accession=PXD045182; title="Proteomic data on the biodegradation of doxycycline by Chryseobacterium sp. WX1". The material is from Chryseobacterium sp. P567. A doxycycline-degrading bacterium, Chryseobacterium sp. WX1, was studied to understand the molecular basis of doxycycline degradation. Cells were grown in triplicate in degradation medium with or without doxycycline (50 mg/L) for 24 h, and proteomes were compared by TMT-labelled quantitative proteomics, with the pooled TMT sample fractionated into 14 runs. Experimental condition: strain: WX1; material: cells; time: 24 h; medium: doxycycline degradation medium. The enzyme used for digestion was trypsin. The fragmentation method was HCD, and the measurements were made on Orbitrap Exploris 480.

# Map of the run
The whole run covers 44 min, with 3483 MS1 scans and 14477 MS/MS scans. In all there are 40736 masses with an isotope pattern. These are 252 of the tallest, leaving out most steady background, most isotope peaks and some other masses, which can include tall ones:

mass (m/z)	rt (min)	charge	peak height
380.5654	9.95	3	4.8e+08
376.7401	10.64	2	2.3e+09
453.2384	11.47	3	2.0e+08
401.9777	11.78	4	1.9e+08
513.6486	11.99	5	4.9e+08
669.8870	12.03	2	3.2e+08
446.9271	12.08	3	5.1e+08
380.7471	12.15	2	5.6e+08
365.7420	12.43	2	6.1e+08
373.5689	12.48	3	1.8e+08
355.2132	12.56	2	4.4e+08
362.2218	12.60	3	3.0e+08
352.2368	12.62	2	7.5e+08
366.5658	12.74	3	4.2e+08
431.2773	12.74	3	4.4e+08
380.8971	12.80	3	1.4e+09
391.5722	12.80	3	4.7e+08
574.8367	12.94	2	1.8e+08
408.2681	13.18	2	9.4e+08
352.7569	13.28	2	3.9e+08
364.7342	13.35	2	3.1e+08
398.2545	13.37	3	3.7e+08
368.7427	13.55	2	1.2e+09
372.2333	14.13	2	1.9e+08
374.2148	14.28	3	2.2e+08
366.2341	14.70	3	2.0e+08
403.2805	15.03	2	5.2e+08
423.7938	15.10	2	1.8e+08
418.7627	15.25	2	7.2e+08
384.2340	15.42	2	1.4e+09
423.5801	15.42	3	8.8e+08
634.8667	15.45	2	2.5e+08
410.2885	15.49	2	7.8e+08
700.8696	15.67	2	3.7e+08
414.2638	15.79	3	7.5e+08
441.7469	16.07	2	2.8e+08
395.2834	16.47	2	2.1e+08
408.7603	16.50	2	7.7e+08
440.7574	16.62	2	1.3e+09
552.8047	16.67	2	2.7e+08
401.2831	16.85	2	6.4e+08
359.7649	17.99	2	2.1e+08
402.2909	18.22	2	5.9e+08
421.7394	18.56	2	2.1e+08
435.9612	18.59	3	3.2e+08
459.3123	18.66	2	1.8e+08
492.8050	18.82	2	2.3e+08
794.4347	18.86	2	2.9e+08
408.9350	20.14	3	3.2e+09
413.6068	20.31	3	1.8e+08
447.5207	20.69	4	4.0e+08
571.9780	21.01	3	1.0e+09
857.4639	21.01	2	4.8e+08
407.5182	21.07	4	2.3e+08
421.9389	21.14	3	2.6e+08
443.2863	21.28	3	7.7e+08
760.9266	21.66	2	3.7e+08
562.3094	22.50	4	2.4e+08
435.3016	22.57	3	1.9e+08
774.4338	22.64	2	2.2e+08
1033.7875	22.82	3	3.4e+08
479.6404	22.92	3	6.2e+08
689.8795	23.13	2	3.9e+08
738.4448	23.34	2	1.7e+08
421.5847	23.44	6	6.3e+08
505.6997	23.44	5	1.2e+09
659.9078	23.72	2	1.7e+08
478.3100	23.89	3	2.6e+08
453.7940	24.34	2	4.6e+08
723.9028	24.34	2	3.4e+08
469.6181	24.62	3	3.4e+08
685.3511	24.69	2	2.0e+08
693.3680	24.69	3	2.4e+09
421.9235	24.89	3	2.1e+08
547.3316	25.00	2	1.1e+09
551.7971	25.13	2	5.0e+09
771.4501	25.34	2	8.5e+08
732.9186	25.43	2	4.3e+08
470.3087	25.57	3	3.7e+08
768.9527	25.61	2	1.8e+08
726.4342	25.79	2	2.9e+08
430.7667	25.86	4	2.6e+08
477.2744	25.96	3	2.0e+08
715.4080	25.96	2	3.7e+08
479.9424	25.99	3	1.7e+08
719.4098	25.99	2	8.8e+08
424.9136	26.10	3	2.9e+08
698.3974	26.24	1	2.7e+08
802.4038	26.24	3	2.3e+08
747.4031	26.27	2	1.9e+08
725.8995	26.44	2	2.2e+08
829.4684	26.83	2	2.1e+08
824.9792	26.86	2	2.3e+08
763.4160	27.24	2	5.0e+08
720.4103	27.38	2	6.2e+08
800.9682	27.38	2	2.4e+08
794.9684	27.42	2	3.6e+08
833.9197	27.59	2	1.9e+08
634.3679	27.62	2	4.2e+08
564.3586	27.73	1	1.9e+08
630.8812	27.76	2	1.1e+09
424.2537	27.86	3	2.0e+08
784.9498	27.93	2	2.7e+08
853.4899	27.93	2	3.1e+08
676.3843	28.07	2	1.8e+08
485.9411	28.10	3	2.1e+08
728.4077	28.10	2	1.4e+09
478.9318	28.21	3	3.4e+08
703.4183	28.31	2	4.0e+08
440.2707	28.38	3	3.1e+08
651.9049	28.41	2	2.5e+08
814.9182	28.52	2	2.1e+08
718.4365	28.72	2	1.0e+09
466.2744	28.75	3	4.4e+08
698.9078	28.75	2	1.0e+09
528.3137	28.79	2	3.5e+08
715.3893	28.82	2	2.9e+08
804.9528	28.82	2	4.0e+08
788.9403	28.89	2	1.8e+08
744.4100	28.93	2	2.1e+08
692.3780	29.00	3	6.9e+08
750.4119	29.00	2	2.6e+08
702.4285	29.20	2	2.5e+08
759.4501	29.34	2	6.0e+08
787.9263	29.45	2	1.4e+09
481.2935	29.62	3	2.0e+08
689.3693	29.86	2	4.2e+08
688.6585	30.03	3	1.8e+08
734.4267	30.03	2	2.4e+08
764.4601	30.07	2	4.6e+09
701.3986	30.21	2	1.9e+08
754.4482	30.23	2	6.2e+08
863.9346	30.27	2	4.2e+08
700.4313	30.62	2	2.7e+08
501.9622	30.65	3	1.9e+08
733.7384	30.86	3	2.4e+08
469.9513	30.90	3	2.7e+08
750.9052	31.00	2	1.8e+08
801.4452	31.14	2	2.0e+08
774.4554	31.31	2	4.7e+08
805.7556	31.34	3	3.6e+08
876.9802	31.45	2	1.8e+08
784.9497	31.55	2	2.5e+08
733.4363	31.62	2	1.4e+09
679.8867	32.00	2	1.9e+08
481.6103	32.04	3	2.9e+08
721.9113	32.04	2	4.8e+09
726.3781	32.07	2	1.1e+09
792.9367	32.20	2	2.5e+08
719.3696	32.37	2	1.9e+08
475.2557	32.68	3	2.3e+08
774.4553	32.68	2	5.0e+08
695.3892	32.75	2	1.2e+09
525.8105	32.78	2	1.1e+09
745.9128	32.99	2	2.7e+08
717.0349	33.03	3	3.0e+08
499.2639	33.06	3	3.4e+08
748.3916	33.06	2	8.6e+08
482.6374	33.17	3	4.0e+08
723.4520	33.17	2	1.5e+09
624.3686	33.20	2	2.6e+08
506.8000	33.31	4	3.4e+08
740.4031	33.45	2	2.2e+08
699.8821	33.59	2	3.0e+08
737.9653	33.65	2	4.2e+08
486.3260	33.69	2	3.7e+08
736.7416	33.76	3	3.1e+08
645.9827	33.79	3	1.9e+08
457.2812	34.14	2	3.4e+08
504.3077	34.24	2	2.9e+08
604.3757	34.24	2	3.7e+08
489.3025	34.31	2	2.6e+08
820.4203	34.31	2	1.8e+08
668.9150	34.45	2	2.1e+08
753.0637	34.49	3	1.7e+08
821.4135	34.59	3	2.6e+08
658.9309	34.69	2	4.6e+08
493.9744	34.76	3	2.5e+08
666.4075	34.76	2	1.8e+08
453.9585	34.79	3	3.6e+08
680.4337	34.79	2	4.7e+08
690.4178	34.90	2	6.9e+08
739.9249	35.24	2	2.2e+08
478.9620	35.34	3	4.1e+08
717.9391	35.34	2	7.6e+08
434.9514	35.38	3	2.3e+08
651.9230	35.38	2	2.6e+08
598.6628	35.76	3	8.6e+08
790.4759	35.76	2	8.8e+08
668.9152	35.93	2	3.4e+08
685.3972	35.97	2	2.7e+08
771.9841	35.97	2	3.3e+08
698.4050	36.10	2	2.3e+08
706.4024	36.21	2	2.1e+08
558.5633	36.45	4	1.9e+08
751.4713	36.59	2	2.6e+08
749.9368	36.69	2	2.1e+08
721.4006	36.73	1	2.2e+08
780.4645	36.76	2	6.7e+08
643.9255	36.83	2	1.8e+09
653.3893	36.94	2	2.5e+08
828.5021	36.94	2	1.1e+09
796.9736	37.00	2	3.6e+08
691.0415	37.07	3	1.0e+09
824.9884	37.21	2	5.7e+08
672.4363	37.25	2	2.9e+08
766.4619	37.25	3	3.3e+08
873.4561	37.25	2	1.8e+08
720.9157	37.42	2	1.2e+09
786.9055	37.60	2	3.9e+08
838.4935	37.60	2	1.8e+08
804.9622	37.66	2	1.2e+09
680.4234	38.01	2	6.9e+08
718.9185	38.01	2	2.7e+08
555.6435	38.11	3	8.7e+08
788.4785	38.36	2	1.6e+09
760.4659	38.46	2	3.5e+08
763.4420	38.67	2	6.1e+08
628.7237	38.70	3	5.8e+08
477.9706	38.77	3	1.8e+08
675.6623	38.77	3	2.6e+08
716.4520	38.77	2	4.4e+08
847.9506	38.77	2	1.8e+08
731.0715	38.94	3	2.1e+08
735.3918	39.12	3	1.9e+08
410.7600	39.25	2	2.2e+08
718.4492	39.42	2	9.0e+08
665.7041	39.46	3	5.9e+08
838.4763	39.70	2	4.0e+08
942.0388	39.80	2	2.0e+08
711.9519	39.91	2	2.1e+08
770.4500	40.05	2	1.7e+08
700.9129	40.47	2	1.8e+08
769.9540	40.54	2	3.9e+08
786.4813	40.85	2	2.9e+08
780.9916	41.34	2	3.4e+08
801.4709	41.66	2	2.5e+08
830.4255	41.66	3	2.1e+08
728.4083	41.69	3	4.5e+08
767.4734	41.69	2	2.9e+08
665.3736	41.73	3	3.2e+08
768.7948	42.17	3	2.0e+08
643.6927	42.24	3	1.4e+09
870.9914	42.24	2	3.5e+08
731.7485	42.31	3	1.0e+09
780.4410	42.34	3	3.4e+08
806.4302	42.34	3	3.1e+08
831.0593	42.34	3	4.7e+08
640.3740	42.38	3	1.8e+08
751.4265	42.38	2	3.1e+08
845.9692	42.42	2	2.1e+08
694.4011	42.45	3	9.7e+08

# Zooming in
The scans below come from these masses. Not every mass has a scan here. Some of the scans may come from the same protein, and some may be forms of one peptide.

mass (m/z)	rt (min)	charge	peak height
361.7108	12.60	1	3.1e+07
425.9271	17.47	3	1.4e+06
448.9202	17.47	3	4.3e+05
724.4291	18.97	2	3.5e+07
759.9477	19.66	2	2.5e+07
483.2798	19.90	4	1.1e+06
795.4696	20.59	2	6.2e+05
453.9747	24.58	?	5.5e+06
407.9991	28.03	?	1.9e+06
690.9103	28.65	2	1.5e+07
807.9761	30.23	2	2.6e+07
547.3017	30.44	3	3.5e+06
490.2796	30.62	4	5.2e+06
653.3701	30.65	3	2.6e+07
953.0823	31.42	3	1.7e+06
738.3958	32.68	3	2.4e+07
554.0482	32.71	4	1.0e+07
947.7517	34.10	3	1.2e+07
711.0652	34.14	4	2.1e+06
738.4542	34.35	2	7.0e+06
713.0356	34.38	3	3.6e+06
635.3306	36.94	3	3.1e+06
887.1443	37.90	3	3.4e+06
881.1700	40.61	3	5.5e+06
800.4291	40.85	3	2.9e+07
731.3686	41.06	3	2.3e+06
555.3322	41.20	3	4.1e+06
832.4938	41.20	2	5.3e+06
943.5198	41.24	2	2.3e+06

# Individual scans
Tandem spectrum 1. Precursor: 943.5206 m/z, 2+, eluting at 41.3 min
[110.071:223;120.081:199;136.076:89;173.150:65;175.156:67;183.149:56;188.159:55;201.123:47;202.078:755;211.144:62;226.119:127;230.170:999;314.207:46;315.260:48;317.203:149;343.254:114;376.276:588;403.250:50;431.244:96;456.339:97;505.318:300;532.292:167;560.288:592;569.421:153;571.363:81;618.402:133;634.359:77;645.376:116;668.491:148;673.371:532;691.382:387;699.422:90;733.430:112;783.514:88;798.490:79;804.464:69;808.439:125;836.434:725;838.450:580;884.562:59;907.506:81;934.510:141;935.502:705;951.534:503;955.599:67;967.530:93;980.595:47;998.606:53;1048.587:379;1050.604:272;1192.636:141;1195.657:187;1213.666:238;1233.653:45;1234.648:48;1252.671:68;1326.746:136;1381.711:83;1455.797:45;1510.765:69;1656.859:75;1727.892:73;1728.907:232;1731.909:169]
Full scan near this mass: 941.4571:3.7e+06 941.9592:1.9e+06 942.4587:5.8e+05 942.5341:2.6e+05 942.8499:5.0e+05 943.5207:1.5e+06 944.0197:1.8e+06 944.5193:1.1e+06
Best match: [+229.1629]-SNELYVIFGEEK[+229.1629] (0.99)
Protein: Ribokinase (EU348_05210, A0A411DJS6, Chryseobacterium indologenes)
Annotated peaks:
120.081  immonium F
136.076  immonium Y
230.170  tag ion
317.203  b1
376.276  y1
403.250  a2
431.244  b2
505.318  y2
532.292  a3
560.288  b3
634.359  y3
645.376  a4
673.371  b4
691.382  y4
808.439  a5
836.434  b5
838.450  y5
907.506  a6
934.510  parent-H2O++
935.502  b6
951.534  y6
1048.587  b7
1050.604  y7
1195.657  b8
1213.666  y8
1252.671  b9
1326.746  y9
1381.711  b10
1455.797  y10
1510.765  b11

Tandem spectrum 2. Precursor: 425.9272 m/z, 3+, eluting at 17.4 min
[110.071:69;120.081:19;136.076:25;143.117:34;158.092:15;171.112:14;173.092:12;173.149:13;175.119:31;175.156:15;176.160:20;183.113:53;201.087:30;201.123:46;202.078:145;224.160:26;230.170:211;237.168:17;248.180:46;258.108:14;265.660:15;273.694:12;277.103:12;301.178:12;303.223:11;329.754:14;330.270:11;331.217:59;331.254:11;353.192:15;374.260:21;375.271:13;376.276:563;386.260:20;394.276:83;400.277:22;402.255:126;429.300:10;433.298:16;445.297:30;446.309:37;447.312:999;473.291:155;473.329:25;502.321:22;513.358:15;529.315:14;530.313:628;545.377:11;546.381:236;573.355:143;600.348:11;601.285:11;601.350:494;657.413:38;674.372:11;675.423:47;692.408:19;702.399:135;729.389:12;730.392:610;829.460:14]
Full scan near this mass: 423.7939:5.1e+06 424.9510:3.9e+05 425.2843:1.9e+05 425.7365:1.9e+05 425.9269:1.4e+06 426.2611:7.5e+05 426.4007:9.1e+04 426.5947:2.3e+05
Best match: [+229.1629]-TAAGAEVAK[+229.1629] (0.99)
Protein: Uncharacterized protein (EU348_12455, A0A411DNT3, Chryseobacterium indologenes)
Annotated peaks:
143.117  int(VA-CO)
171.112  int(VA)
173.092  int(AE-CO)
201.087  int(AE)
224.160  y2++
230.170  tag ion
258.108  int(GAE)
273.694  y3++
303.223  a1
331.217  b1
374.260  a2
376.276  y1
402.255  b2
429.300  y2-H2O
445.297  a3
447.312  y2
473.291  b3
502.321  a4
530.313  b4
546.381  y3
573.355  a5
601.350  b5
657.413  y4-H2O
675.423  y4
702.399  a6
730.392  b6
829.460  b7

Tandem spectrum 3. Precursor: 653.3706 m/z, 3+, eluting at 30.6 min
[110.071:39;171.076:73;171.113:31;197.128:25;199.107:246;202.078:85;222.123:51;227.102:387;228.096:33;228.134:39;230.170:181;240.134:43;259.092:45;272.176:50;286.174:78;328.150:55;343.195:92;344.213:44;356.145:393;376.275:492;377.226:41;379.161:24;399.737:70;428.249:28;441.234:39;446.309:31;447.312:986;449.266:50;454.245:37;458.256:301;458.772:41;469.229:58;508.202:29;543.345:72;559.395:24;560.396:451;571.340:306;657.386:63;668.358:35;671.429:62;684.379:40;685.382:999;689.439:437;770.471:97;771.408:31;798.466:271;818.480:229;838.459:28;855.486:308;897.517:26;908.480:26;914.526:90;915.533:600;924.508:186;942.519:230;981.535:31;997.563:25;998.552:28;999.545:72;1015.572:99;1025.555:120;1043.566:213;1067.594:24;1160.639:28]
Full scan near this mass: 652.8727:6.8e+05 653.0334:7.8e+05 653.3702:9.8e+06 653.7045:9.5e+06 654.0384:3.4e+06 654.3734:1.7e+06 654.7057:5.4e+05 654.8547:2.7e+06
Best match: [+229.1629]-NNLNLGSTPEEIAK[+229.1629] (0.99)
Protein: Long-chain fatty acid--CoA ligase (EU348_08450, A0A411DLF2, Chryseobacterium indologenes)
Annotated peaks:
171.113  int(LG)
199.107  int(TP)
227.102  int(PE)
228.134  int(NL)
230.170  tag ion
259.092  int(EE)
328.150  int(TPE)
344.213  b1
356.145  int(PEE)
376.275  y1
441.234  b2-NH3
447.312  y2
449.266  y6-H2O++
458.256  b2
469.229  int(PEEI)
543.345  a3
560.396  y3
571.340  b3
657.386  a4
668.358  b4-NH3
671.429  y4-H2O
685.382  b4
689.439  y4
770.471  a5
798.466  b5
818.480  y5
838.459  b6-NH3
855.486  b6
897.517  y6-H2O
914.526  a7
915.533  y6
924.508  b7-H2O
942.519  b7
999.545  y7-NH3
1015.572  a8
1025.555  b8-H2O
1043.566  b8
1160.639  y9

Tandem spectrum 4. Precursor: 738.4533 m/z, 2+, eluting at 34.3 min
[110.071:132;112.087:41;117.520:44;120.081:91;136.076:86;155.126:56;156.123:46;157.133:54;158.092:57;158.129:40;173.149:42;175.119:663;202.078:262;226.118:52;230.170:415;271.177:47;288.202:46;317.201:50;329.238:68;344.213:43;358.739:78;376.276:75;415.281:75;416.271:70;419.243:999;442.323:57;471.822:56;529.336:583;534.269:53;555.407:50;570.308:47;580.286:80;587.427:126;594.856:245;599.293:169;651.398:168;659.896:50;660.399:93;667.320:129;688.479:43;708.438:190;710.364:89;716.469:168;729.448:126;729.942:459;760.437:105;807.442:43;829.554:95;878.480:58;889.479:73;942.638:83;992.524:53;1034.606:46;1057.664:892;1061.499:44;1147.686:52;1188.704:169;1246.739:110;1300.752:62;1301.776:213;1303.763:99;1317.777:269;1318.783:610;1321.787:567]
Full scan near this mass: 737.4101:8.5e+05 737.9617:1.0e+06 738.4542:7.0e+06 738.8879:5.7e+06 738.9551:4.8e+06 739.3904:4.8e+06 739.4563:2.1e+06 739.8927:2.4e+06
Best match: [+229.1629]-K[+229.1629]EIIDMLR (0.99)
Protein: 2-amino-3-ketobutyrate coenzyme A ligase (kbl, A0A0N1KTB3, Chryseobacterium indologenes)
Annotated peaks:
112.087  immonium R-NH3
158.092  y1-NH3
175.119  y1
230.170  tag ion
271.177  y2-NH3
288.202  y2
419.243  y3
471.822  b4++
529.336  b5++
534.269  y4
587.427  b1
594.856  b6++
651.398  b7++
688.479  a2
716.469  b2
729.448  parent-H2O++
729.942  parent-NH3++
760.437  y6
829.554  b3
889.479  y7
942.638  b4
1057.664  b5
1188.704  b6
1301.776  b7
Probable co-eluting peptide: [+229.1629]-SVIFSDGGFYR (2+), giving b2 416.271, y5 599.293, b6 878.480, b8 992.524, y9 1061.499

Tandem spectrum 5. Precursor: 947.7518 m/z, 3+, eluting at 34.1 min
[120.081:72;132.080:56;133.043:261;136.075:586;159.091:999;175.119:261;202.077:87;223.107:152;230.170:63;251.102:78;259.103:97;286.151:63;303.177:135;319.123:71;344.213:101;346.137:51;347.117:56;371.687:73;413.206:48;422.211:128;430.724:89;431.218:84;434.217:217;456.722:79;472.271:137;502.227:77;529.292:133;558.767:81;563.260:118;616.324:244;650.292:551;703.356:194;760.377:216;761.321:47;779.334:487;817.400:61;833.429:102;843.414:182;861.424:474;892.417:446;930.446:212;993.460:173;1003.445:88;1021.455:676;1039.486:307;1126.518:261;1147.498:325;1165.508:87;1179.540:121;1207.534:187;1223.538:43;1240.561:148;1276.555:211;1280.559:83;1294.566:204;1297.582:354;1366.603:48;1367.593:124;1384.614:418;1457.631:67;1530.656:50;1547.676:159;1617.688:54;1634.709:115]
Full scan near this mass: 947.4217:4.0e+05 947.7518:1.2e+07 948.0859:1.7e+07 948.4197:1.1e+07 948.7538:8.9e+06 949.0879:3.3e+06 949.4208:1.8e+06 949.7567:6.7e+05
Best match: [+229.1629]-NQGSSGTC[+57.0215]WSYSGNSFLESEMQR (0.99)
Protein: Aminopeptidase (EU348_10080, A0A411DMC9, Chryseobacterium indologenes)
Annotated peaks:
120.081  immonium F
133.043  immonium C(cam)
136.075  immonium Y
159.091  immonium W
175.119  y1
223.107  int(SY-CO)
230.170  tag ion
251.102  int(SY)
259.103  int(SGN)
286.151  y2-NH3
303.177  y2
319.123  int(C[+57.0215]W-CO)
344.213  b1
346.137  int(SGNS)
347.117  int(C[+57.0215]W)
434.217  y3
472.271  b2
529.292  b3
563.260  y4
616.324  b4
650.292  y5
703.356  b5
760.377  b6
761.321  y6-H2O
779.334  y6
833.429  a7
843.414  b7-H2O
861.424  b7
892.417  y7
993.460  a8
1003.445  b8-H2O
1021.455  b8
1039.486  y8
1126.518  y9
1179.540  a9
1207.534  b9
1223.538  y10-NH3
1240.561  y10
1276.555  b10-H2O
1280.559  y11-NH3
1294.566  b10
1297.582  y11
1366.603  y12-H2O
1367.593  y12-NH3
1384.614  y12
1457.631  b11
1530.656  y13-NH3
1547.676  y13
1617.688  y14-NH3
1634.709  y14

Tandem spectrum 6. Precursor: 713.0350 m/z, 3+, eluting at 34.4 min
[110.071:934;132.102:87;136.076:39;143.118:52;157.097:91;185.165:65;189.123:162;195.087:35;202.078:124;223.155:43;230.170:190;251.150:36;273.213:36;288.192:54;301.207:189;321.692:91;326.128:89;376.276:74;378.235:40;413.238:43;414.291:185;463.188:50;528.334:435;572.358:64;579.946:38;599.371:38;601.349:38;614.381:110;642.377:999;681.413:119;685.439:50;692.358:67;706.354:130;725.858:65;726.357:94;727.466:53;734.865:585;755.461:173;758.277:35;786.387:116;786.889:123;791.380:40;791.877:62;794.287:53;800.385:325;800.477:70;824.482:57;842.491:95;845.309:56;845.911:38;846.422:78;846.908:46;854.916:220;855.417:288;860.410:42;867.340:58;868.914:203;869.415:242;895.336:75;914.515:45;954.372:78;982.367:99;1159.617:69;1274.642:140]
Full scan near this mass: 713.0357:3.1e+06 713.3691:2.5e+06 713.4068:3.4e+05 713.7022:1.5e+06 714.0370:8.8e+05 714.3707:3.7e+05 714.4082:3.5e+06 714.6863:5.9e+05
Best match: [+229.1629]-ALNNLSTTDDHGMHIVGL (0.99)
Protein: Aminopeptidase (EU348_10080, A0A411DMC9, Chryseobacterium indologenes)
Annotated peaks:
110.071  immonium H
132.102  y1
157.097  int(VG)
189.123  y2
195.087  int(HG)
223.155  int(HI-CO)
230.170  tag ion
251.150  int(HI)
273.213  a1
288.192  y3
301.207  b1
326.128  int(HGM)
414.291  b2
463.188  int(HGMH)
528.334  b3
614.381  a4
642.377  b4
706.354  b11++
725.858  b12-H2O++
726.357  b12-NH3++
727.466  a5
734.865  b12++
755.461  b5
791.380  b13-H2O++
791.877  b13-NH3++
800.385  b13++
824.482  b6-H2O
842.491  b6
868.914  b14++
869.415  b14++ 13C
1159.617  b9
1274.642  b10

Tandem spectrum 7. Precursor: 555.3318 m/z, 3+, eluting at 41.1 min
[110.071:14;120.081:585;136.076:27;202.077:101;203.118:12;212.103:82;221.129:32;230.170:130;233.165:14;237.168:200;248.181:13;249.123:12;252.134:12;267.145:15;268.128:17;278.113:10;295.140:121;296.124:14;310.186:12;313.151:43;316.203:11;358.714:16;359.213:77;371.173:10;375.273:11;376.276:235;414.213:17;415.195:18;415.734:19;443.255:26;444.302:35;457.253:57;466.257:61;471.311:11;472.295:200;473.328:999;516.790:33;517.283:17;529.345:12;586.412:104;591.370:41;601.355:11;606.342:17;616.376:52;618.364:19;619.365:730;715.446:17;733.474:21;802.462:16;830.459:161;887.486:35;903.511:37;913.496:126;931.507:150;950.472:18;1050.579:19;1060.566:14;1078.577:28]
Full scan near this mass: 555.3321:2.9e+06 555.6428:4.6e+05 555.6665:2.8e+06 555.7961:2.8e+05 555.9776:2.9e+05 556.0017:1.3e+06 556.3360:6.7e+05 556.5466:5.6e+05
Best match: [+229.1629]-EIFPNTFLPK[+229.1629] (0.99)
Protein: Ribonuclease Z (rnz, A0A411DLG1, Chryseobacterium indologenes)
Annotated peaks:
120.081  immonium F
212.103  int(PN)
221.129  int(TF-CO)
230.170  tag ion
237.168  y2++
249.123  int(TF)
295.140  int(PNT-H2O)
313.151  int(PNT)
359.213  b1
376.276  y1
444.302  a2
472.295  b2
473.328  y2
586.412  y3
591.370  a3
601.355  b3-H2O
619.365  b3
733.474  y4
802.462  a5
830.459  b5
903.511  a6
913.496  b6-H2O
931.507  b6
1050.579  a7
1060.566  b7-H2O
1078.577  b7

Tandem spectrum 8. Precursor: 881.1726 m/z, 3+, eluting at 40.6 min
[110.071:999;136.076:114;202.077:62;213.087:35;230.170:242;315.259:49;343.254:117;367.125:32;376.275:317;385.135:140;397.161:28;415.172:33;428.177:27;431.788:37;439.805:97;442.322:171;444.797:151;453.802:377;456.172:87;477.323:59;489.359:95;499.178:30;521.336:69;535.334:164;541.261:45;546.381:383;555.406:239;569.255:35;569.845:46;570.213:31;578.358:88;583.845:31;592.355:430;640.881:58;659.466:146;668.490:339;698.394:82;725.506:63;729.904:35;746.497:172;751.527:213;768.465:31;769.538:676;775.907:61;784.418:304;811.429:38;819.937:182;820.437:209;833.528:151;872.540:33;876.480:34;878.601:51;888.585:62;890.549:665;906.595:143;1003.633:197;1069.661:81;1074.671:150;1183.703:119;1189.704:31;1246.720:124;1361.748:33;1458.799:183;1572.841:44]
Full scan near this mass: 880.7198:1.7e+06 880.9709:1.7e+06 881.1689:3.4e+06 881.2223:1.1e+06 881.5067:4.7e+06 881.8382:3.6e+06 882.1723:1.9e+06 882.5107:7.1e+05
Best match: [+229.1629]-IVILTHYNPDGDAIGSSLGLK[+229.1629] (0.99)
Protein: Bifunctional oligoribonuclease/PAP phosphatase NrnA (EG352_12790, A0A1Z3W559, Chryseobacterium indologenes)
Annotated peaks:
110.071  immonium H
136.076  immonium Y
213.087  int(PD)
230.170  tag ion
315.259  a1
343.254  b1
376.275  y1
385.135  int(PDGD)
415.172  int(HYN)
442.322  b2
444.797  b6-H2O++
453.802  b6++
456.172  int(PDGDA)
489.359  y2
535.334  b7++
546.381  y3
555.406  b3
569.255  int(PDGDAI)
583.845  b8-NH3++
592.355  b8++
640.881  b9++
659.466  y4
668.490  b4
698.394  b10++
729.904  y13++
746.497  y5
751.527  b5-H2O
769.538  b5
775.907  b12-NH3++
784.418  b12++
811.429  b13-NH3++
819.937  b13++
820.437  b13++ 13C
833.528  y6
872.540  y7-H2O
876.480  b14++
878.601  a6
888.585  b6-H2O
890.549  y7
906.595  b6
1003.633  y8
1069.661  b7
1074.671  y9
1183.703  b8
1189.704  y10
1246.720  y11
1361.748  y12
1458.799  y13
1572.841  y14

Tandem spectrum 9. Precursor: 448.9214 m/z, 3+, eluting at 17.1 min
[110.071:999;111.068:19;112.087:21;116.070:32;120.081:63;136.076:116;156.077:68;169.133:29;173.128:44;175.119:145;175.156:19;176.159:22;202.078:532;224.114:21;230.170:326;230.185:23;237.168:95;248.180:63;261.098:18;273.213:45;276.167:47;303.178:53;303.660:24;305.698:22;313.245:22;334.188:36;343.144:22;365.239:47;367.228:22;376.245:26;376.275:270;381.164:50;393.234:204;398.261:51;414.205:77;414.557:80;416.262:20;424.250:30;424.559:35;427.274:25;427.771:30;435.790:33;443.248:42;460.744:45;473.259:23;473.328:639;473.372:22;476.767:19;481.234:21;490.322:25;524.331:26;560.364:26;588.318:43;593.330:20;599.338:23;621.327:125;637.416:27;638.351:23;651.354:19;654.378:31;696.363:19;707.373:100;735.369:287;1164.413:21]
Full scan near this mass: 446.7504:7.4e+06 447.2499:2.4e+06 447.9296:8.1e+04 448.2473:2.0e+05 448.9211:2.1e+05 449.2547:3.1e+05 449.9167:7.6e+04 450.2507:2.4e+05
Best match: [+229.1629]-YPMNHPK[+229.1629] (0.55)
Protein: Lipoprotein (EU348_18595, A0A411DRU5, Chryseobacterium indologenes), if the peptide is right
Annotated peaks:
110.071  immonium H
136.076  immonium Y
230.170  tag ion
237.168  y2++
305.698  y3++
343.144  int(PMN)
365.239  a1
376.275  y1
393.234  b1
443.248  parent-NH3+++
473.328  y2
476.767  y6++
593.330  a3
621.327  b3
707.373  a4
735.369  b4

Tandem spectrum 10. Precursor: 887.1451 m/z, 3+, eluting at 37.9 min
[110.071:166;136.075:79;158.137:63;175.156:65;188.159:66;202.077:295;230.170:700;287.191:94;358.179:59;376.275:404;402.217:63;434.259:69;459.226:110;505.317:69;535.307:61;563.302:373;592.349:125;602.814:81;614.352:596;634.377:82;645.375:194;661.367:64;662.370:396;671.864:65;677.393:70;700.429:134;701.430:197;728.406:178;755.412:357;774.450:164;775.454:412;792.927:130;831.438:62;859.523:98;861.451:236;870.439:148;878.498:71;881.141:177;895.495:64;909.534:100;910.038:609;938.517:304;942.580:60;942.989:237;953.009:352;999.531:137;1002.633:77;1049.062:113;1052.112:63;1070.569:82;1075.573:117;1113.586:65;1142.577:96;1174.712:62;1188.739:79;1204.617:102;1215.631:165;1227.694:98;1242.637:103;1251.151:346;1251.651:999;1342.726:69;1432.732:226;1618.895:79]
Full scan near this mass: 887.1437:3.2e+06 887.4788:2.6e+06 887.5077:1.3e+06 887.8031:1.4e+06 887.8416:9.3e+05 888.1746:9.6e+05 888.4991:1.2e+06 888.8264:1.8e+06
Best match: [+229.1629]-GFEVIYHELDK[+229.1629]DYSEK[+229.1629] (0.99)
Protein: Ribonuclease Z (rnz, A0A411DLG1, Chryseobacterium indologenes)
Annotated peaks:
110.071  immonium H
136.075  immonium Y
230.170  tag ion
287.191  b1
376.275  y1
434.259  b2
505.317  y2
535.307  a3
563.302  b3
592.349  y3
602.814  b8++
614.352  y6++
634.377  a4
662.370  b4
671.864  y7++
728.406  y8++
755.412  y4
775.454  b5
792.927  y9++
861.451  y10++
870.439  y5
881.141  parent-H2O+++
895.495  b11++
938.517  b6
942.989  y11++
953.009  b12++
999.531  y12++
1049.062  y13++
1075.573  b7
1113.586  y14++
1142.577  b15++
1204.617  b8
1227.694  y6
1342.726  y7
1432.732  b10

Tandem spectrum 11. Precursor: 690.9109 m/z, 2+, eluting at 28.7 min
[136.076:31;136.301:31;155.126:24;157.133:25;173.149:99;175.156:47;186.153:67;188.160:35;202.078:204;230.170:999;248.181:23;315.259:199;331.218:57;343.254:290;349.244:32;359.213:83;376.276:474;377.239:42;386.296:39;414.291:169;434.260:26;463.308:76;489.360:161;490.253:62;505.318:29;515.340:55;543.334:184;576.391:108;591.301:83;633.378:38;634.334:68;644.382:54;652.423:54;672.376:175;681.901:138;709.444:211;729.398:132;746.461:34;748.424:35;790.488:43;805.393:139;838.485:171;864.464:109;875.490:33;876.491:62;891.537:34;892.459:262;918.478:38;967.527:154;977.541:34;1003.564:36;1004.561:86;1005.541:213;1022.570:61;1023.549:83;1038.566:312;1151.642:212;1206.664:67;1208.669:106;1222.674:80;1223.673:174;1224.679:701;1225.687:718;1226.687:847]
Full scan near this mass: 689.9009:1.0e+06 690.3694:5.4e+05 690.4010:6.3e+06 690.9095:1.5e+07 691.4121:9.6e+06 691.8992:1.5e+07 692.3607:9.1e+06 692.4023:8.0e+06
Best match: [+229.1629]-LAEEGYIK[+229.1629] (0.99)
Protein: DUF4237 domain-containing protein (EU348_10930, A0A411DMU2, Chryseobacterium indologenes)
Annotated peaks:
136.076  immonium Y
230.170  tag ion
315.259  a1
343.254  b1
376.276  y1
386.296  a2
414.291  b2
489.360  y2
515.340  a3
543.334  b3
644.382  a4
652.423  y3
672.376  b4
681.901  parent-H2O++
709.444  y4
729.398  b5
838.485  y5
864.464  a6
892.459  b6
967.527  y6
1005.541  b7
1038.566  y7

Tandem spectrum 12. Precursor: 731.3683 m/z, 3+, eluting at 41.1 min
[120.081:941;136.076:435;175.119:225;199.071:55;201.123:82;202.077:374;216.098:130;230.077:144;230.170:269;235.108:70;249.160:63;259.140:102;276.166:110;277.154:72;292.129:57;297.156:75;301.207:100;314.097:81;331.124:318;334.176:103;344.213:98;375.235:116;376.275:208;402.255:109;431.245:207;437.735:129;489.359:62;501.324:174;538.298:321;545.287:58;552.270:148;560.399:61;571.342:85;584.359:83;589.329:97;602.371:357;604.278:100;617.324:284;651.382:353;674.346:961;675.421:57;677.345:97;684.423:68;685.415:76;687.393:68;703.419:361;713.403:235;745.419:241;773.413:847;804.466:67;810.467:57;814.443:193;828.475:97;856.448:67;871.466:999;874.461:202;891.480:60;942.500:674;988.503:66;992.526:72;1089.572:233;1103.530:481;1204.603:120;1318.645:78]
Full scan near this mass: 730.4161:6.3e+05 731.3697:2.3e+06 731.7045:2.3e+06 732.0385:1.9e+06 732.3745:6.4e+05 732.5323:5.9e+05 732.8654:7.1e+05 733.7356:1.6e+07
Best match: [+229.1629]-NSWGVTNDFAGYLYVTR (0.50) or [+229.1629]-NSWGVTNDFAGYIYVTR (0.50)
The sequence fits with Ile and with Leu.
Protein: Aminopeptidase (EU348_10080, A0A411DMC9, Chryseobacterium indologenes)
Annotated peaks under the best match:
120.081  immonium F
136.076  immonium Y
175.119  y1
201.123  int(VT)
216.098  int(TN)
230.077  int(ND)
230.170  tag ion
249.160  int(YL-CO)
259.140  y2-NH3
276.166  y2
277.154  int(YL)
292.129  int(AGY)
331.124  int(TND)
334.176  int(GYL)
344.213  b1
375.235  y3
431.245  b2
538.298  y4
545.287  y9++
589.329  a3
617.324  b3
651.382  y5
674.346  b4
745.419  a5
773.413  b5
814.443  y6
856.448  b6-H2O
871.466  y7
874.461  b6
942.500  y8
988.503  b7
1089.572  y9
1103.530  b8
1204.603  y10
1318.645  y11

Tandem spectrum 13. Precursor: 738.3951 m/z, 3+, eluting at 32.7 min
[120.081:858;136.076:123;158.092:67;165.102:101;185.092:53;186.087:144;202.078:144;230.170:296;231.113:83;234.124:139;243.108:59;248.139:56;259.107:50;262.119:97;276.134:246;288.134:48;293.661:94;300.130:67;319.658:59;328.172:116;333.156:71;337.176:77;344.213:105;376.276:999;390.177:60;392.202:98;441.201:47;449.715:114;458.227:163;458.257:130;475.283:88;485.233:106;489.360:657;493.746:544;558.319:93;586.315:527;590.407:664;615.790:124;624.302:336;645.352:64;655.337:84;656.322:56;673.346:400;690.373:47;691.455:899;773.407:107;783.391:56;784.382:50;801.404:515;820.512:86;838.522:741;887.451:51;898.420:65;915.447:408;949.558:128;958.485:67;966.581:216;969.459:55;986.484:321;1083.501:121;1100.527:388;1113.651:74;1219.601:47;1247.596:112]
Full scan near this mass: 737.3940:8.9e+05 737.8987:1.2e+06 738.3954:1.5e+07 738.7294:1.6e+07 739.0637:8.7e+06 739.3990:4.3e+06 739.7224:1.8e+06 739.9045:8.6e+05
Best match: [+229.1629]-NNQSQNANFQFTTLK[+229.1629] (0.99)
Protein: Aminopeptidase (EU348_10080, A0A411DMC9, Chryseobacterium indologenes)
Annotated peaks:
120.081  immonium F
158.092  int(NA-CO)
186.087  int(NA)
230.170  tag ion
234.124  int(NF-CO)
243.108  int(NQ)
248.139  int(FQ-CO)
262.119  int(NF)
276.134  int(FQ)
300.130  int(NAN)
333.156  int(ANF)
344.213  b1
376.276  y1
390.177  int(NFQ)
458.257  b2
475.283  y6-NH3++
489.360  y2
558.319  a3
586.315  b3
590.407  y3
645.352  a4
655.337  b4-H2O
656.322  b4-NH3
673.346  b4
691.455  y4
773.407  a5
783.391  b5-H2O
784.382  b5-NH3
801.404  b5
820.512  y5-H2O
838.522  y5
887.451  a6
898.420  b6-NH3
915.447  b6
949.558  y6-NH3
958.485  a7
966.581  y6
969.459  b7-NH3
986.484  b7
1083.501  b8-NH3
1100.527  b8
1113.651  y7
1219.601  a9
1247.596  b9

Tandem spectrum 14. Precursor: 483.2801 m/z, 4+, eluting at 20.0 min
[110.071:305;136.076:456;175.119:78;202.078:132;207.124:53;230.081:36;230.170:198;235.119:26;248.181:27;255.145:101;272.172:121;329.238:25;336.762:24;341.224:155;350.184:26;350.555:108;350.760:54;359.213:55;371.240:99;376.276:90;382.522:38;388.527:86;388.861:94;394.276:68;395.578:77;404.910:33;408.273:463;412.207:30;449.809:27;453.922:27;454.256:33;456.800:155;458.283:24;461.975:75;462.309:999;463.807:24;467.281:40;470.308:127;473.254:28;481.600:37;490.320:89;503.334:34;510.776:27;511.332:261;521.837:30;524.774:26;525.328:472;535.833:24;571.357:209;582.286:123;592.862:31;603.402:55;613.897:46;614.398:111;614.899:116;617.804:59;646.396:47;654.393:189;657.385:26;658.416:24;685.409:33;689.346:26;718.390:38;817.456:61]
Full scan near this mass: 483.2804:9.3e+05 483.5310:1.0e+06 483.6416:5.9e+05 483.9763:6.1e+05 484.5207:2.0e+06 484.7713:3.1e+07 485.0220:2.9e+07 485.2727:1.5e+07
Best match: [+229.1629]-EVK[+229.1629]PHYM[+15.9949]TVVPR (0.99)
Protein: Long-chain fatty acid--CoA ligase (EU348_08450, A0A411DLF2, Chryseobacterium indologenes)
Annotated peaks:
110.071  immonium H
136.076  immonium Y
175.119  y1
207.124  int(PH-CO)
230.170  tag ion
235.119  int(PH)
255.145  y2-NH3
272.172  y2
350.555  b5+++
359.213  b1
371.240  y3
404.910  b6+++
408.273  b3++
453.922  b7+++
454.256  b7+++ 13C
456.800  b4++
458.283  b2
467.281  parent-CH4SO++++
470.308  y4
525.328  b5++
571.357  y5
654.393  y6-CH4SO
718.390  y6
817.456  y7-CH4SO

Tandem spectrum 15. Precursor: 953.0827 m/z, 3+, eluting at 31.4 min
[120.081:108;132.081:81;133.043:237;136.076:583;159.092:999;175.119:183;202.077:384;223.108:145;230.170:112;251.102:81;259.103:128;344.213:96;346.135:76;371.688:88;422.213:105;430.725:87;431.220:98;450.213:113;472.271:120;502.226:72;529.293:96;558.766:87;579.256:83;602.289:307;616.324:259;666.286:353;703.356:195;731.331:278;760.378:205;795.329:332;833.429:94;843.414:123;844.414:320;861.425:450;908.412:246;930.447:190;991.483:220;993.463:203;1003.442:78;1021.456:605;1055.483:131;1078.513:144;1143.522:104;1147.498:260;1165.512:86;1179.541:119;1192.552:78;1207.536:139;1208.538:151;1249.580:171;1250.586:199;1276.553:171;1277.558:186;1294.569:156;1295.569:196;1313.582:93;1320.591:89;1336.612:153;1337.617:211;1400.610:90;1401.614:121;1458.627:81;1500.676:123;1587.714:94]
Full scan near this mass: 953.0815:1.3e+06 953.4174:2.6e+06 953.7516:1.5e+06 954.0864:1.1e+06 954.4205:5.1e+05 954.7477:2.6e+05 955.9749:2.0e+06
Compared with scan 5, this peptide measures about 15.99 Da heavier. Recurring here: that scan's b4, b5, b6, b7, b8, b9, b10 and y1. Shifted by that mass: that scan's y3 to 450.213, y4 to 579.256, y5 to 666.286, y6 to 795.329, y7 to 908.412.
Best match: [+229.1629]-NQGSSGTC[+57.0215]WSYSGNSFLESEM[+15.9949]QR (0.99)
Protein: Aminopeptidase (EU348_10080, A0A411DMC9, Chryseobacterium indologenes)
Annotated peaks:
120.081  immonium F
133.043  immonium C(cam)
136.076  immonium Y
159.092  immonium W
175.119  y1
223.108  int(SY-CO)
230.170  tag ion
251.102  int(SY)
259.103  int(SGN)
344.213  b1
346.135  int(SGNS)
450.213  y3
472.271  b2
529.293  b3
579.256  y4
602.289  y5-CH4SO
616.324  b4
666.286  y5
703.356  b5
731.331  y6-CH4SO
760.378  b6
795.329  y6
833.429  a7
843.414  b7-H2O
844.414  y7-CH4SO
861.425  b7
908.412  y7
991.483  y8-CH4SO
993.463  a8
1003.442  b8-H2O
1021.456  b8
1055.483  y8
1078.513  y9-CH4SO
1179.541  a9
1192.552  y10-CH4SO
1207.536  b9
1208.538  b9 13C
1249.580  y11-CH4SO
1250.586  y11-CH4SO 13C
1276.553  b10-H2O
1277.558  b10-H2O 13C
1294.569  b10
1295.569  y11-H2O
1313.582  y11
1336.612  y12-CH4SO
1337.617  y12-CH4SO 13C
1400.610  y12
1401.614  y12 13C

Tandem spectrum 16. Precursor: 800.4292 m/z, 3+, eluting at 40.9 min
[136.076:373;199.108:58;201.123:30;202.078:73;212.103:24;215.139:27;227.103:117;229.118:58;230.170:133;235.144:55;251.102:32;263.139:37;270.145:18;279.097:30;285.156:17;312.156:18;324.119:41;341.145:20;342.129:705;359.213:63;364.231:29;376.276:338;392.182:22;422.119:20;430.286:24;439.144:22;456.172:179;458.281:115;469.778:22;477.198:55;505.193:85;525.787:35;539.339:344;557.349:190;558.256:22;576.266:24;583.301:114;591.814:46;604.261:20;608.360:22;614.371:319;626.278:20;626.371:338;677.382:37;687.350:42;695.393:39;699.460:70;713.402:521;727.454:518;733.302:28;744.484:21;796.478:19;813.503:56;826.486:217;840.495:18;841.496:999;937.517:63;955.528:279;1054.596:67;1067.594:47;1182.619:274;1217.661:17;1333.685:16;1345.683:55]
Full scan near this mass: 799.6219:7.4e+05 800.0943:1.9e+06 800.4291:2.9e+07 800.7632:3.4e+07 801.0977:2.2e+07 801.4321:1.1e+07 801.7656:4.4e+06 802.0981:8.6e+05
Best match: [+229.1629]-EVVGINPEDYVELSSYK[+229.1629] (0.65) or [+229.1629]-EVVGINPEDYVEISSYK[+229.1629] (0.35)
The sequence fits with Ile and with Leu.
Protein: Aminopeptidase (EU348_10080, A0A411DMC9, Chryseobacterium indologenes)
Annotated peaks under the best match:
136.076  immonium Y
199.108  int(PE-CO)
201.123  int(LS)
212.103  int(NP)
227.103  int(PE)
229.118  int(VE)
230.170  tag ion
235.144  int(YV-CO)
251.102  int(SY)
263.139  int(YV)
279.097  int(DY)
285.156  int(GIN)
324.119  int(PED-H2O)
341.145  int(NPE)
342.129  int(PED)
359.213  b1
376.276  y1
392.182  int(YVE)
430.286  a2
456.172  int(NPED)
458.281  b2
505.193  int(PEDY)
539.339  y2
557.349  b3
604.261  int(PEDYV)
608.360  y3-H2O
614.371  b4
626.371  y3
695.393  y4-H2O
699.460  a5
713.402  y4
727.454  b5
733.302  int(PEDYVE)
813.503  a6
826.486  y5
841.496  b6
937.517  y6-H2O
955.528  y6
1054.596  y7
1067.594  b8
1182.619  b9
1217.661  y8
1345.683  b10

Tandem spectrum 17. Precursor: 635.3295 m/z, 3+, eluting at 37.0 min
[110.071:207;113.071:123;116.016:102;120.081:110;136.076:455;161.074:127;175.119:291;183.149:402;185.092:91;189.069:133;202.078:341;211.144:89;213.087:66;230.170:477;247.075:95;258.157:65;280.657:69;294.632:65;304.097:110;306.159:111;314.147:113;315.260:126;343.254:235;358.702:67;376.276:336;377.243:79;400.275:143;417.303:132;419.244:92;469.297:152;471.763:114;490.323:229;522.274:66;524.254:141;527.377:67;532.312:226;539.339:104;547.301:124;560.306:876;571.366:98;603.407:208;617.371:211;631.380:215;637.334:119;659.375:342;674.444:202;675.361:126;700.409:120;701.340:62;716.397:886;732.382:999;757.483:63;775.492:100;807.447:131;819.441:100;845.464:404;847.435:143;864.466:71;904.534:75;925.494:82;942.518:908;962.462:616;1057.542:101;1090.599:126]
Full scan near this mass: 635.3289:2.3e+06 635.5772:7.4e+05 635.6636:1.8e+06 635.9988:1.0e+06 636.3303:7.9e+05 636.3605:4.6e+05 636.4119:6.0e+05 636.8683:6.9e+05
Best match: [+229.1629]-IGC[+57.0215]VGMDPLGQQIMR (0.99)
Protein: Ribokinase (EU348_05210, A0A411DJS6, Chryseobacterium indologenes)
Annotated peaks:
161.074  int(GM-CO)
175.119  y1
183.149  int(PL-CO)
185.092  int(DP-CO)
189.069  int(GM)
211.144  int(PL)
213.087  int(DP)
230.170  tag ion
247.075  int(MD)
304.097  int(GMD)
306.159  y2
314.147  int(GQQ)
315.260  a1
343.254  b1
400.275  b2
419.244  y3
471.763  y8++
532.312  a3
547.301  y4
560.306  b3
631.380  a4
659.375  b4
675.361  y5
716.397  b5
732.382  y6
819.441  a6
845.464  y7
847.435  b6
925.494  y8-NH3
942.518  y8
962.462  b7
1057.542  y9

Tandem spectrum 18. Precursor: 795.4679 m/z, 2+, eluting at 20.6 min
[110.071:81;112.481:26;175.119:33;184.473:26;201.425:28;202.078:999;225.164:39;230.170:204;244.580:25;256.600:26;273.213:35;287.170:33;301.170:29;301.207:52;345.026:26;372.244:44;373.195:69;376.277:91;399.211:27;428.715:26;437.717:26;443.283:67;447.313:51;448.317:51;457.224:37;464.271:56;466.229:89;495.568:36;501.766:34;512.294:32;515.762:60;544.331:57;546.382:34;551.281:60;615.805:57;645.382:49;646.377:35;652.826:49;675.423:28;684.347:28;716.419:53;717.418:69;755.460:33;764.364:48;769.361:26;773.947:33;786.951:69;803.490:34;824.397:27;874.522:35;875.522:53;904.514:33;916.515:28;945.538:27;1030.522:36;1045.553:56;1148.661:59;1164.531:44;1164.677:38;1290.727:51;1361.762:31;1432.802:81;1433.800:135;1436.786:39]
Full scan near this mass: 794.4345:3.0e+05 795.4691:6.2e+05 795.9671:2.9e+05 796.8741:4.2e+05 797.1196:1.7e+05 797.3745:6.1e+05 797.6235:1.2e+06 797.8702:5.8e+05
Against scan 2, this peptide measures about 314.16 Da heavier. Shared peaks include that scan's y1, y2, y3 and y4. Shifted by that mass: that scan's b1 to 645.382 (b5 here), b2 to 716.419 (b6 here).
Best match: [+229.1629]-AAATTAAGAEVAK[+229.1629] (0.99)
Protein: Uncharacterized protein (EU348_12455, A0A411DNT3, Chryseobacterium indologenes)
Annotated peaks:
230.170  tag ion
273.213  a1
301.207  b1
372.244  b2
376.277  y1
443.283  b3
447.313  y2
464.271  y8-H2O++
544.331  b4
546.382  y3
645.382  b5
675.423  y4
716.419  b6
786.951  parent-NH3++
803.490  y6
874.522  y7

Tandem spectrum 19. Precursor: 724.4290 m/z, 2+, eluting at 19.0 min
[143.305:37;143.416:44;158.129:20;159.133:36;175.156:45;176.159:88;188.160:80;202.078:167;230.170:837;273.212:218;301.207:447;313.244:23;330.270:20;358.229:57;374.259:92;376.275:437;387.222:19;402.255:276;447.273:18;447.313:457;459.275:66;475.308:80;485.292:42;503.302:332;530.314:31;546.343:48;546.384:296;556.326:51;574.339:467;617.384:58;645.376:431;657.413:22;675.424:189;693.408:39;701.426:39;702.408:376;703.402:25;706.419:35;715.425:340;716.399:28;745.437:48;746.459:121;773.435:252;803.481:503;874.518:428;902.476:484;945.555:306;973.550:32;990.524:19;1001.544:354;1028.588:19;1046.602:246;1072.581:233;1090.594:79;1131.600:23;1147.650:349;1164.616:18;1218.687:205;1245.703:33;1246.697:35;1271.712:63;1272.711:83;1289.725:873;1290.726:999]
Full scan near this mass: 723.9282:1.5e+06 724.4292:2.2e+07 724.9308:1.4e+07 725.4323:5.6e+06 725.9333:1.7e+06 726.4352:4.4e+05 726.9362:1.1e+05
Relative to scan 18, the neutral mass is about 142.08 Da lighter. The peaks in common include that scan's b1, y1, y2, y3, y4, y6 and y7. Shifted by that mass: scan 18's b4 to 402.255 (b2 here), b5 to 503.302 (b3 here), b6 to 574.339 (b4 here).
Best match: [+229.1629]-ATTAAGAEVAK[+229.1629] (0.99)
Protein: Uncharacterized protein (EU348_12455, A0A411DNT3, Chryseobacterium indologenes)
Annotated peaks:
230.170  tag ion
273.212  a1
301.207  b1
374.259  a2
376.275  y1
402.255  b2
447.313  y2
475.308  a3
485.292  b3-H2O
503.302  b3
546.343  a4
546.384  y3
556.326  b4-H2O
574.339  b4
617.384  a5
645.376  b5
657.413  y4-H2O
675.424  y4
715.425  parent-H2O++
745.437  a7
746.459  y5
773.435  b7
803.481  y6
874.518  y7
902.476  b8
945.555  y8
973.550  a9
1001.544  b9
1028.588  y9-H2O
1046.602  y9
1072.581  b10
1147.650  y10

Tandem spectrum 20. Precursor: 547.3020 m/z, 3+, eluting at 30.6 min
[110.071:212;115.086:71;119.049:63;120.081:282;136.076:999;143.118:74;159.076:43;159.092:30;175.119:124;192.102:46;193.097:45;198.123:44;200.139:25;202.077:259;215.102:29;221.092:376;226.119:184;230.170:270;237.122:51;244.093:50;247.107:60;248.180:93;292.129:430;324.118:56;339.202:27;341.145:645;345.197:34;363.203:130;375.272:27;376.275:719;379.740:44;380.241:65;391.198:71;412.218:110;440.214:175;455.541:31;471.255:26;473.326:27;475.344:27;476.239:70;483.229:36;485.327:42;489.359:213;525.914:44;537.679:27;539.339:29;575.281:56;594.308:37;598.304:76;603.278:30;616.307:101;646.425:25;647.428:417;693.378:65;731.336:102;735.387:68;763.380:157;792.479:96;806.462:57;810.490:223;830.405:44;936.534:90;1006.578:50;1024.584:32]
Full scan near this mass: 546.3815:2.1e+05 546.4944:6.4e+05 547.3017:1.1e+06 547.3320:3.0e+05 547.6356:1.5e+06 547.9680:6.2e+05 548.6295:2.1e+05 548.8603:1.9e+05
Best match: YGAVPQDVYTGLK[+229.1629] (0.99)
Protein: Aminopeptidase (EU348_10080, A0A411DMC9, Chryseobacterium indologenes)
Annotated peaks:
136.076  immonium Y
159.076  int(TG)
193.097  a2
198.123  int(PQ-CO)
215.102  int(DV)
221.092  b2
226.119  int(PQ)
230.170  tag ion
244.093  int(QD)
292.129  b3
341.145  int(PQD)
363.203  a4
376.275  y1
391.198  b4
440.214  int(VPQD)
489.359  y2
598.304  b6-H2O
603.278  int(PQDVY)
616.307  b6
647.428  y4
731.336  b7
792.479  y5-H2O
810.490  y5
830.405  b8
1006.578  y7-H2O
1024.584  y7

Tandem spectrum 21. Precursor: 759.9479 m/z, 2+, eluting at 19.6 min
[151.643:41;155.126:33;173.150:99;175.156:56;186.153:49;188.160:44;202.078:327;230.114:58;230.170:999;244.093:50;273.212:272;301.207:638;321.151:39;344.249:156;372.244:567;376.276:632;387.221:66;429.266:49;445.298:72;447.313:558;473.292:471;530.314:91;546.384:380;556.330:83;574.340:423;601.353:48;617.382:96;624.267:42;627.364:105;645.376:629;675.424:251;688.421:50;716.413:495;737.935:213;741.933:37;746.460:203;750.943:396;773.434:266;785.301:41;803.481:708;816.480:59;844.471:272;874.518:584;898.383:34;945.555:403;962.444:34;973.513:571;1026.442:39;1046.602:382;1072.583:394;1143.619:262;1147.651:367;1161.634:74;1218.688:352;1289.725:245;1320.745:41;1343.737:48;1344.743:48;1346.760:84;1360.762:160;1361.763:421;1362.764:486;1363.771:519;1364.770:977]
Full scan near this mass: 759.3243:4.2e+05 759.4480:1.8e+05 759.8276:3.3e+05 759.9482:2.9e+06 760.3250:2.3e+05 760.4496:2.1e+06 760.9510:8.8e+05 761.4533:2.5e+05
Against scan 19, the neutral mass is about 71.04 Da heavier. Recurring here: scan 19's y3, y4, y5, y6, y7, y8, y9 and y10. Moved by the same mass: that scan's b2 to 473.292 (b3 here), b3 to 574.340 (b4 here), b4 to 645.376 (b5 here), b5 to 716.413 (b6 here), b7 to 844.471 (b8 here).
Best match: [+229.1629]-AATTAAGAEVAK[+229.1629] (0.99)
Protein: Uncharacterized protein (EU348_12455, A0A411DNT3, Chryseobacterium indologenes)
Annotated peaks:
230.170  tag ion
273.212  a1
301.207  b1
344.249  a2
372.244  b2
376.276  y1
445.298  a3
447.313  y2
473.292  b3
546.384  y3
556.330  b4-H2O
574.340  b4
617.382  a5
627.364  b5-H2O
645.376  b5
675.424  y4
688.421  a6
716.413  b6
746.460  y5
750.943  parent-H2O++
773.434  b7
803.481  y6
816.480  a8
844.471  b8
874.518  y7
945.555  y8
973.513  b9
1046.602  y9
1072.583  b10
1143.619  b11
1147.651  y10
1218.688  y11

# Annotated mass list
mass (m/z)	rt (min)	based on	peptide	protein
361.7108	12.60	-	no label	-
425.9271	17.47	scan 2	[+229.1629]-TAAGAEVAK[+229.1629]	Uncharacterized protein (A0A411DNT3)
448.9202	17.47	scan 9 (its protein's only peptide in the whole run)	[+229.1629]-YPMNHPK[+229.1629] (uncertain)	Lipoprotein (A0A411DRU5), if the peptide is right (rests on one peptide)
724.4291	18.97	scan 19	[+229.1629]-ATTAAGAEVAK[+229.1629]	Uncharacterized protein (A0A411DNT3)
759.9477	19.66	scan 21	[+229.1629]-AATTAAGAEVAK[+229.1629]	Uncharacterized protein (A0A411DNT3)
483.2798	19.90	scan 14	[+229.1629]-EVK[+229.1629]PHYM[+15.9949]TVVPR	Long-chain fatty acid--CoA ligase (A0A411DLF2)
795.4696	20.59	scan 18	[+229.1629]-AAATTAAGAEVAK[+229.1629]	Uncharacterized protein (A0A411DNT3)
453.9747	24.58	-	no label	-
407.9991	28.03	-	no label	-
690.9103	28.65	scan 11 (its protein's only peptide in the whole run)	[+229.1629]-LAEEGYIK[+229.1629]	DUF4237 domain-containing protein (A0A411DMU2) (rests on one peptide)
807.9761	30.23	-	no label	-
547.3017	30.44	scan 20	YGAVPQDVYTGLK[+229.1629]	Aminopeptidase (A0A411DMC9)
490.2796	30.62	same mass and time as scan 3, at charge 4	[+229.1629]-NNLNLGSTPEEIAK[+229.1629]	Long-chain fatty acid--CoA ligase (A0A411DLF2)
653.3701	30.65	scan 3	[+229.1629]-NNLNLGSTPEEIAK[+229.1629]	Long-chain fatty acid--CoA ligase (A0A411DLF2)
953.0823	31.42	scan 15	[+229.1629]-NQGSSGTC[+57.0215]WSYSGNSFLESEM[+15.9949]QR	Aminopeptidase (A0A411DMC9)
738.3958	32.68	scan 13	[+229.1629]-NNQSQNANFQFTTLK[+229.1629]	Aminopeptidase (A0A411DMC9)
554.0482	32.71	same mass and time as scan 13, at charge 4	[+229.1629]-NNQSQNANFQFTTLK[+229.1629]	Aminopeptidase (A0A411DMC9)
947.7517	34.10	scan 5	[+229.1629]-NQGSSGTC[+57.0215]WSYSGNSFLESEMQR	Aminopeptidase (A0A411DMC9)
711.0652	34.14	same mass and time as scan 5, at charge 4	[+229.1629]-NQGSSGTC[+57.0215]WSYSGNSFLESEMQR	Aminopeptidase (A0A411DMC9)
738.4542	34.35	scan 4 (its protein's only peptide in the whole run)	[+229.1629]-K[+229.1629]EIIDMLR	kbl (rests on one peptide)
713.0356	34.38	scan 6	[+229.1629]-ALNNLSTTDDHGMHIVGL	Aminopeptidase (A0A411DMC9)
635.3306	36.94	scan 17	[+229.1629]-IGC[+57.0215]VGMDPLGQQIMR	Ribokinase (A0A411DJS6)
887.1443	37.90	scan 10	[+229.1629]-GFEVIYHELDK[+229.1629]DYSEK[+229.1629]	rnz
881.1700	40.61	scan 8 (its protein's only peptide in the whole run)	[+229.1629]-IVILTHYNPDGDAIGSSLGLK[+229.1629]	Bifunctional oligoribonuclease/PAP phosphatase NrnA (A0A1Z3W559) (rests on one peptide)
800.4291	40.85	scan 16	[+229.1629]-EVVGINPEDYVELSSYK[+229.1629] (I or L uncertain)	Aminopeptidase (A0A411DMC9)
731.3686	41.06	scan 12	[+229.1629]-NSWGVTNDFAGYLYVTR (I or L uncertain)	Aminopeptidase (A0A411DMC9)
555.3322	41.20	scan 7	[+229.1629]-EIFPNTFLPK[+229.1629]	rnz
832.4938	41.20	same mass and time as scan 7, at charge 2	[+229.1629]-EIFPNTFLPK[+229.1629]	rnz
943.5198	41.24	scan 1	[+229.1629]-SNELYVIFGEEK[+229.1629]	Ribokinase (A0A411DJS6)

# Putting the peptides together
- Scans 1 and 17: 2 peptides of Ribokinase (EU348_05210, A0A411DJS6, Chryseobacterium indologenes). These scans cover residues 64-78 and 190-201 of its 296 residues.
- Scans 2, 18, 19 and 21: 4 peptides of Uncharacterized protein (EU348_12455, A0A411DNT3, Chryseobacterium indologenes). These scans cover residues 67-79 of its 109 residues.
- Scans 3 and 14: 2 peptides of Long-chain fatty acid--CoA ligase (EU348_08450, A0A411DLF2, Chryseobacterium indologenes). These scans cover residues 261-272 and 510-523 of its 592 residues.
- Scans 5, 6, 12, 13, 15, 16 and 20: 6 peptides of Aminopeptidase (EU348_10080, A0A411DMC9, Chryseobacterium indologenes). These scans cover residues 31-45, 54-76, 126-138, 207-223, 320-337 and 351-367 of its 400 residues.
- Scans 7 and 10: 2 peptides of Ribonuclease Z (rnz, A0A411DLG1, Chryseobacterium indologenes). These scans cover residues 111-126 and 288-297 of its 304 residues.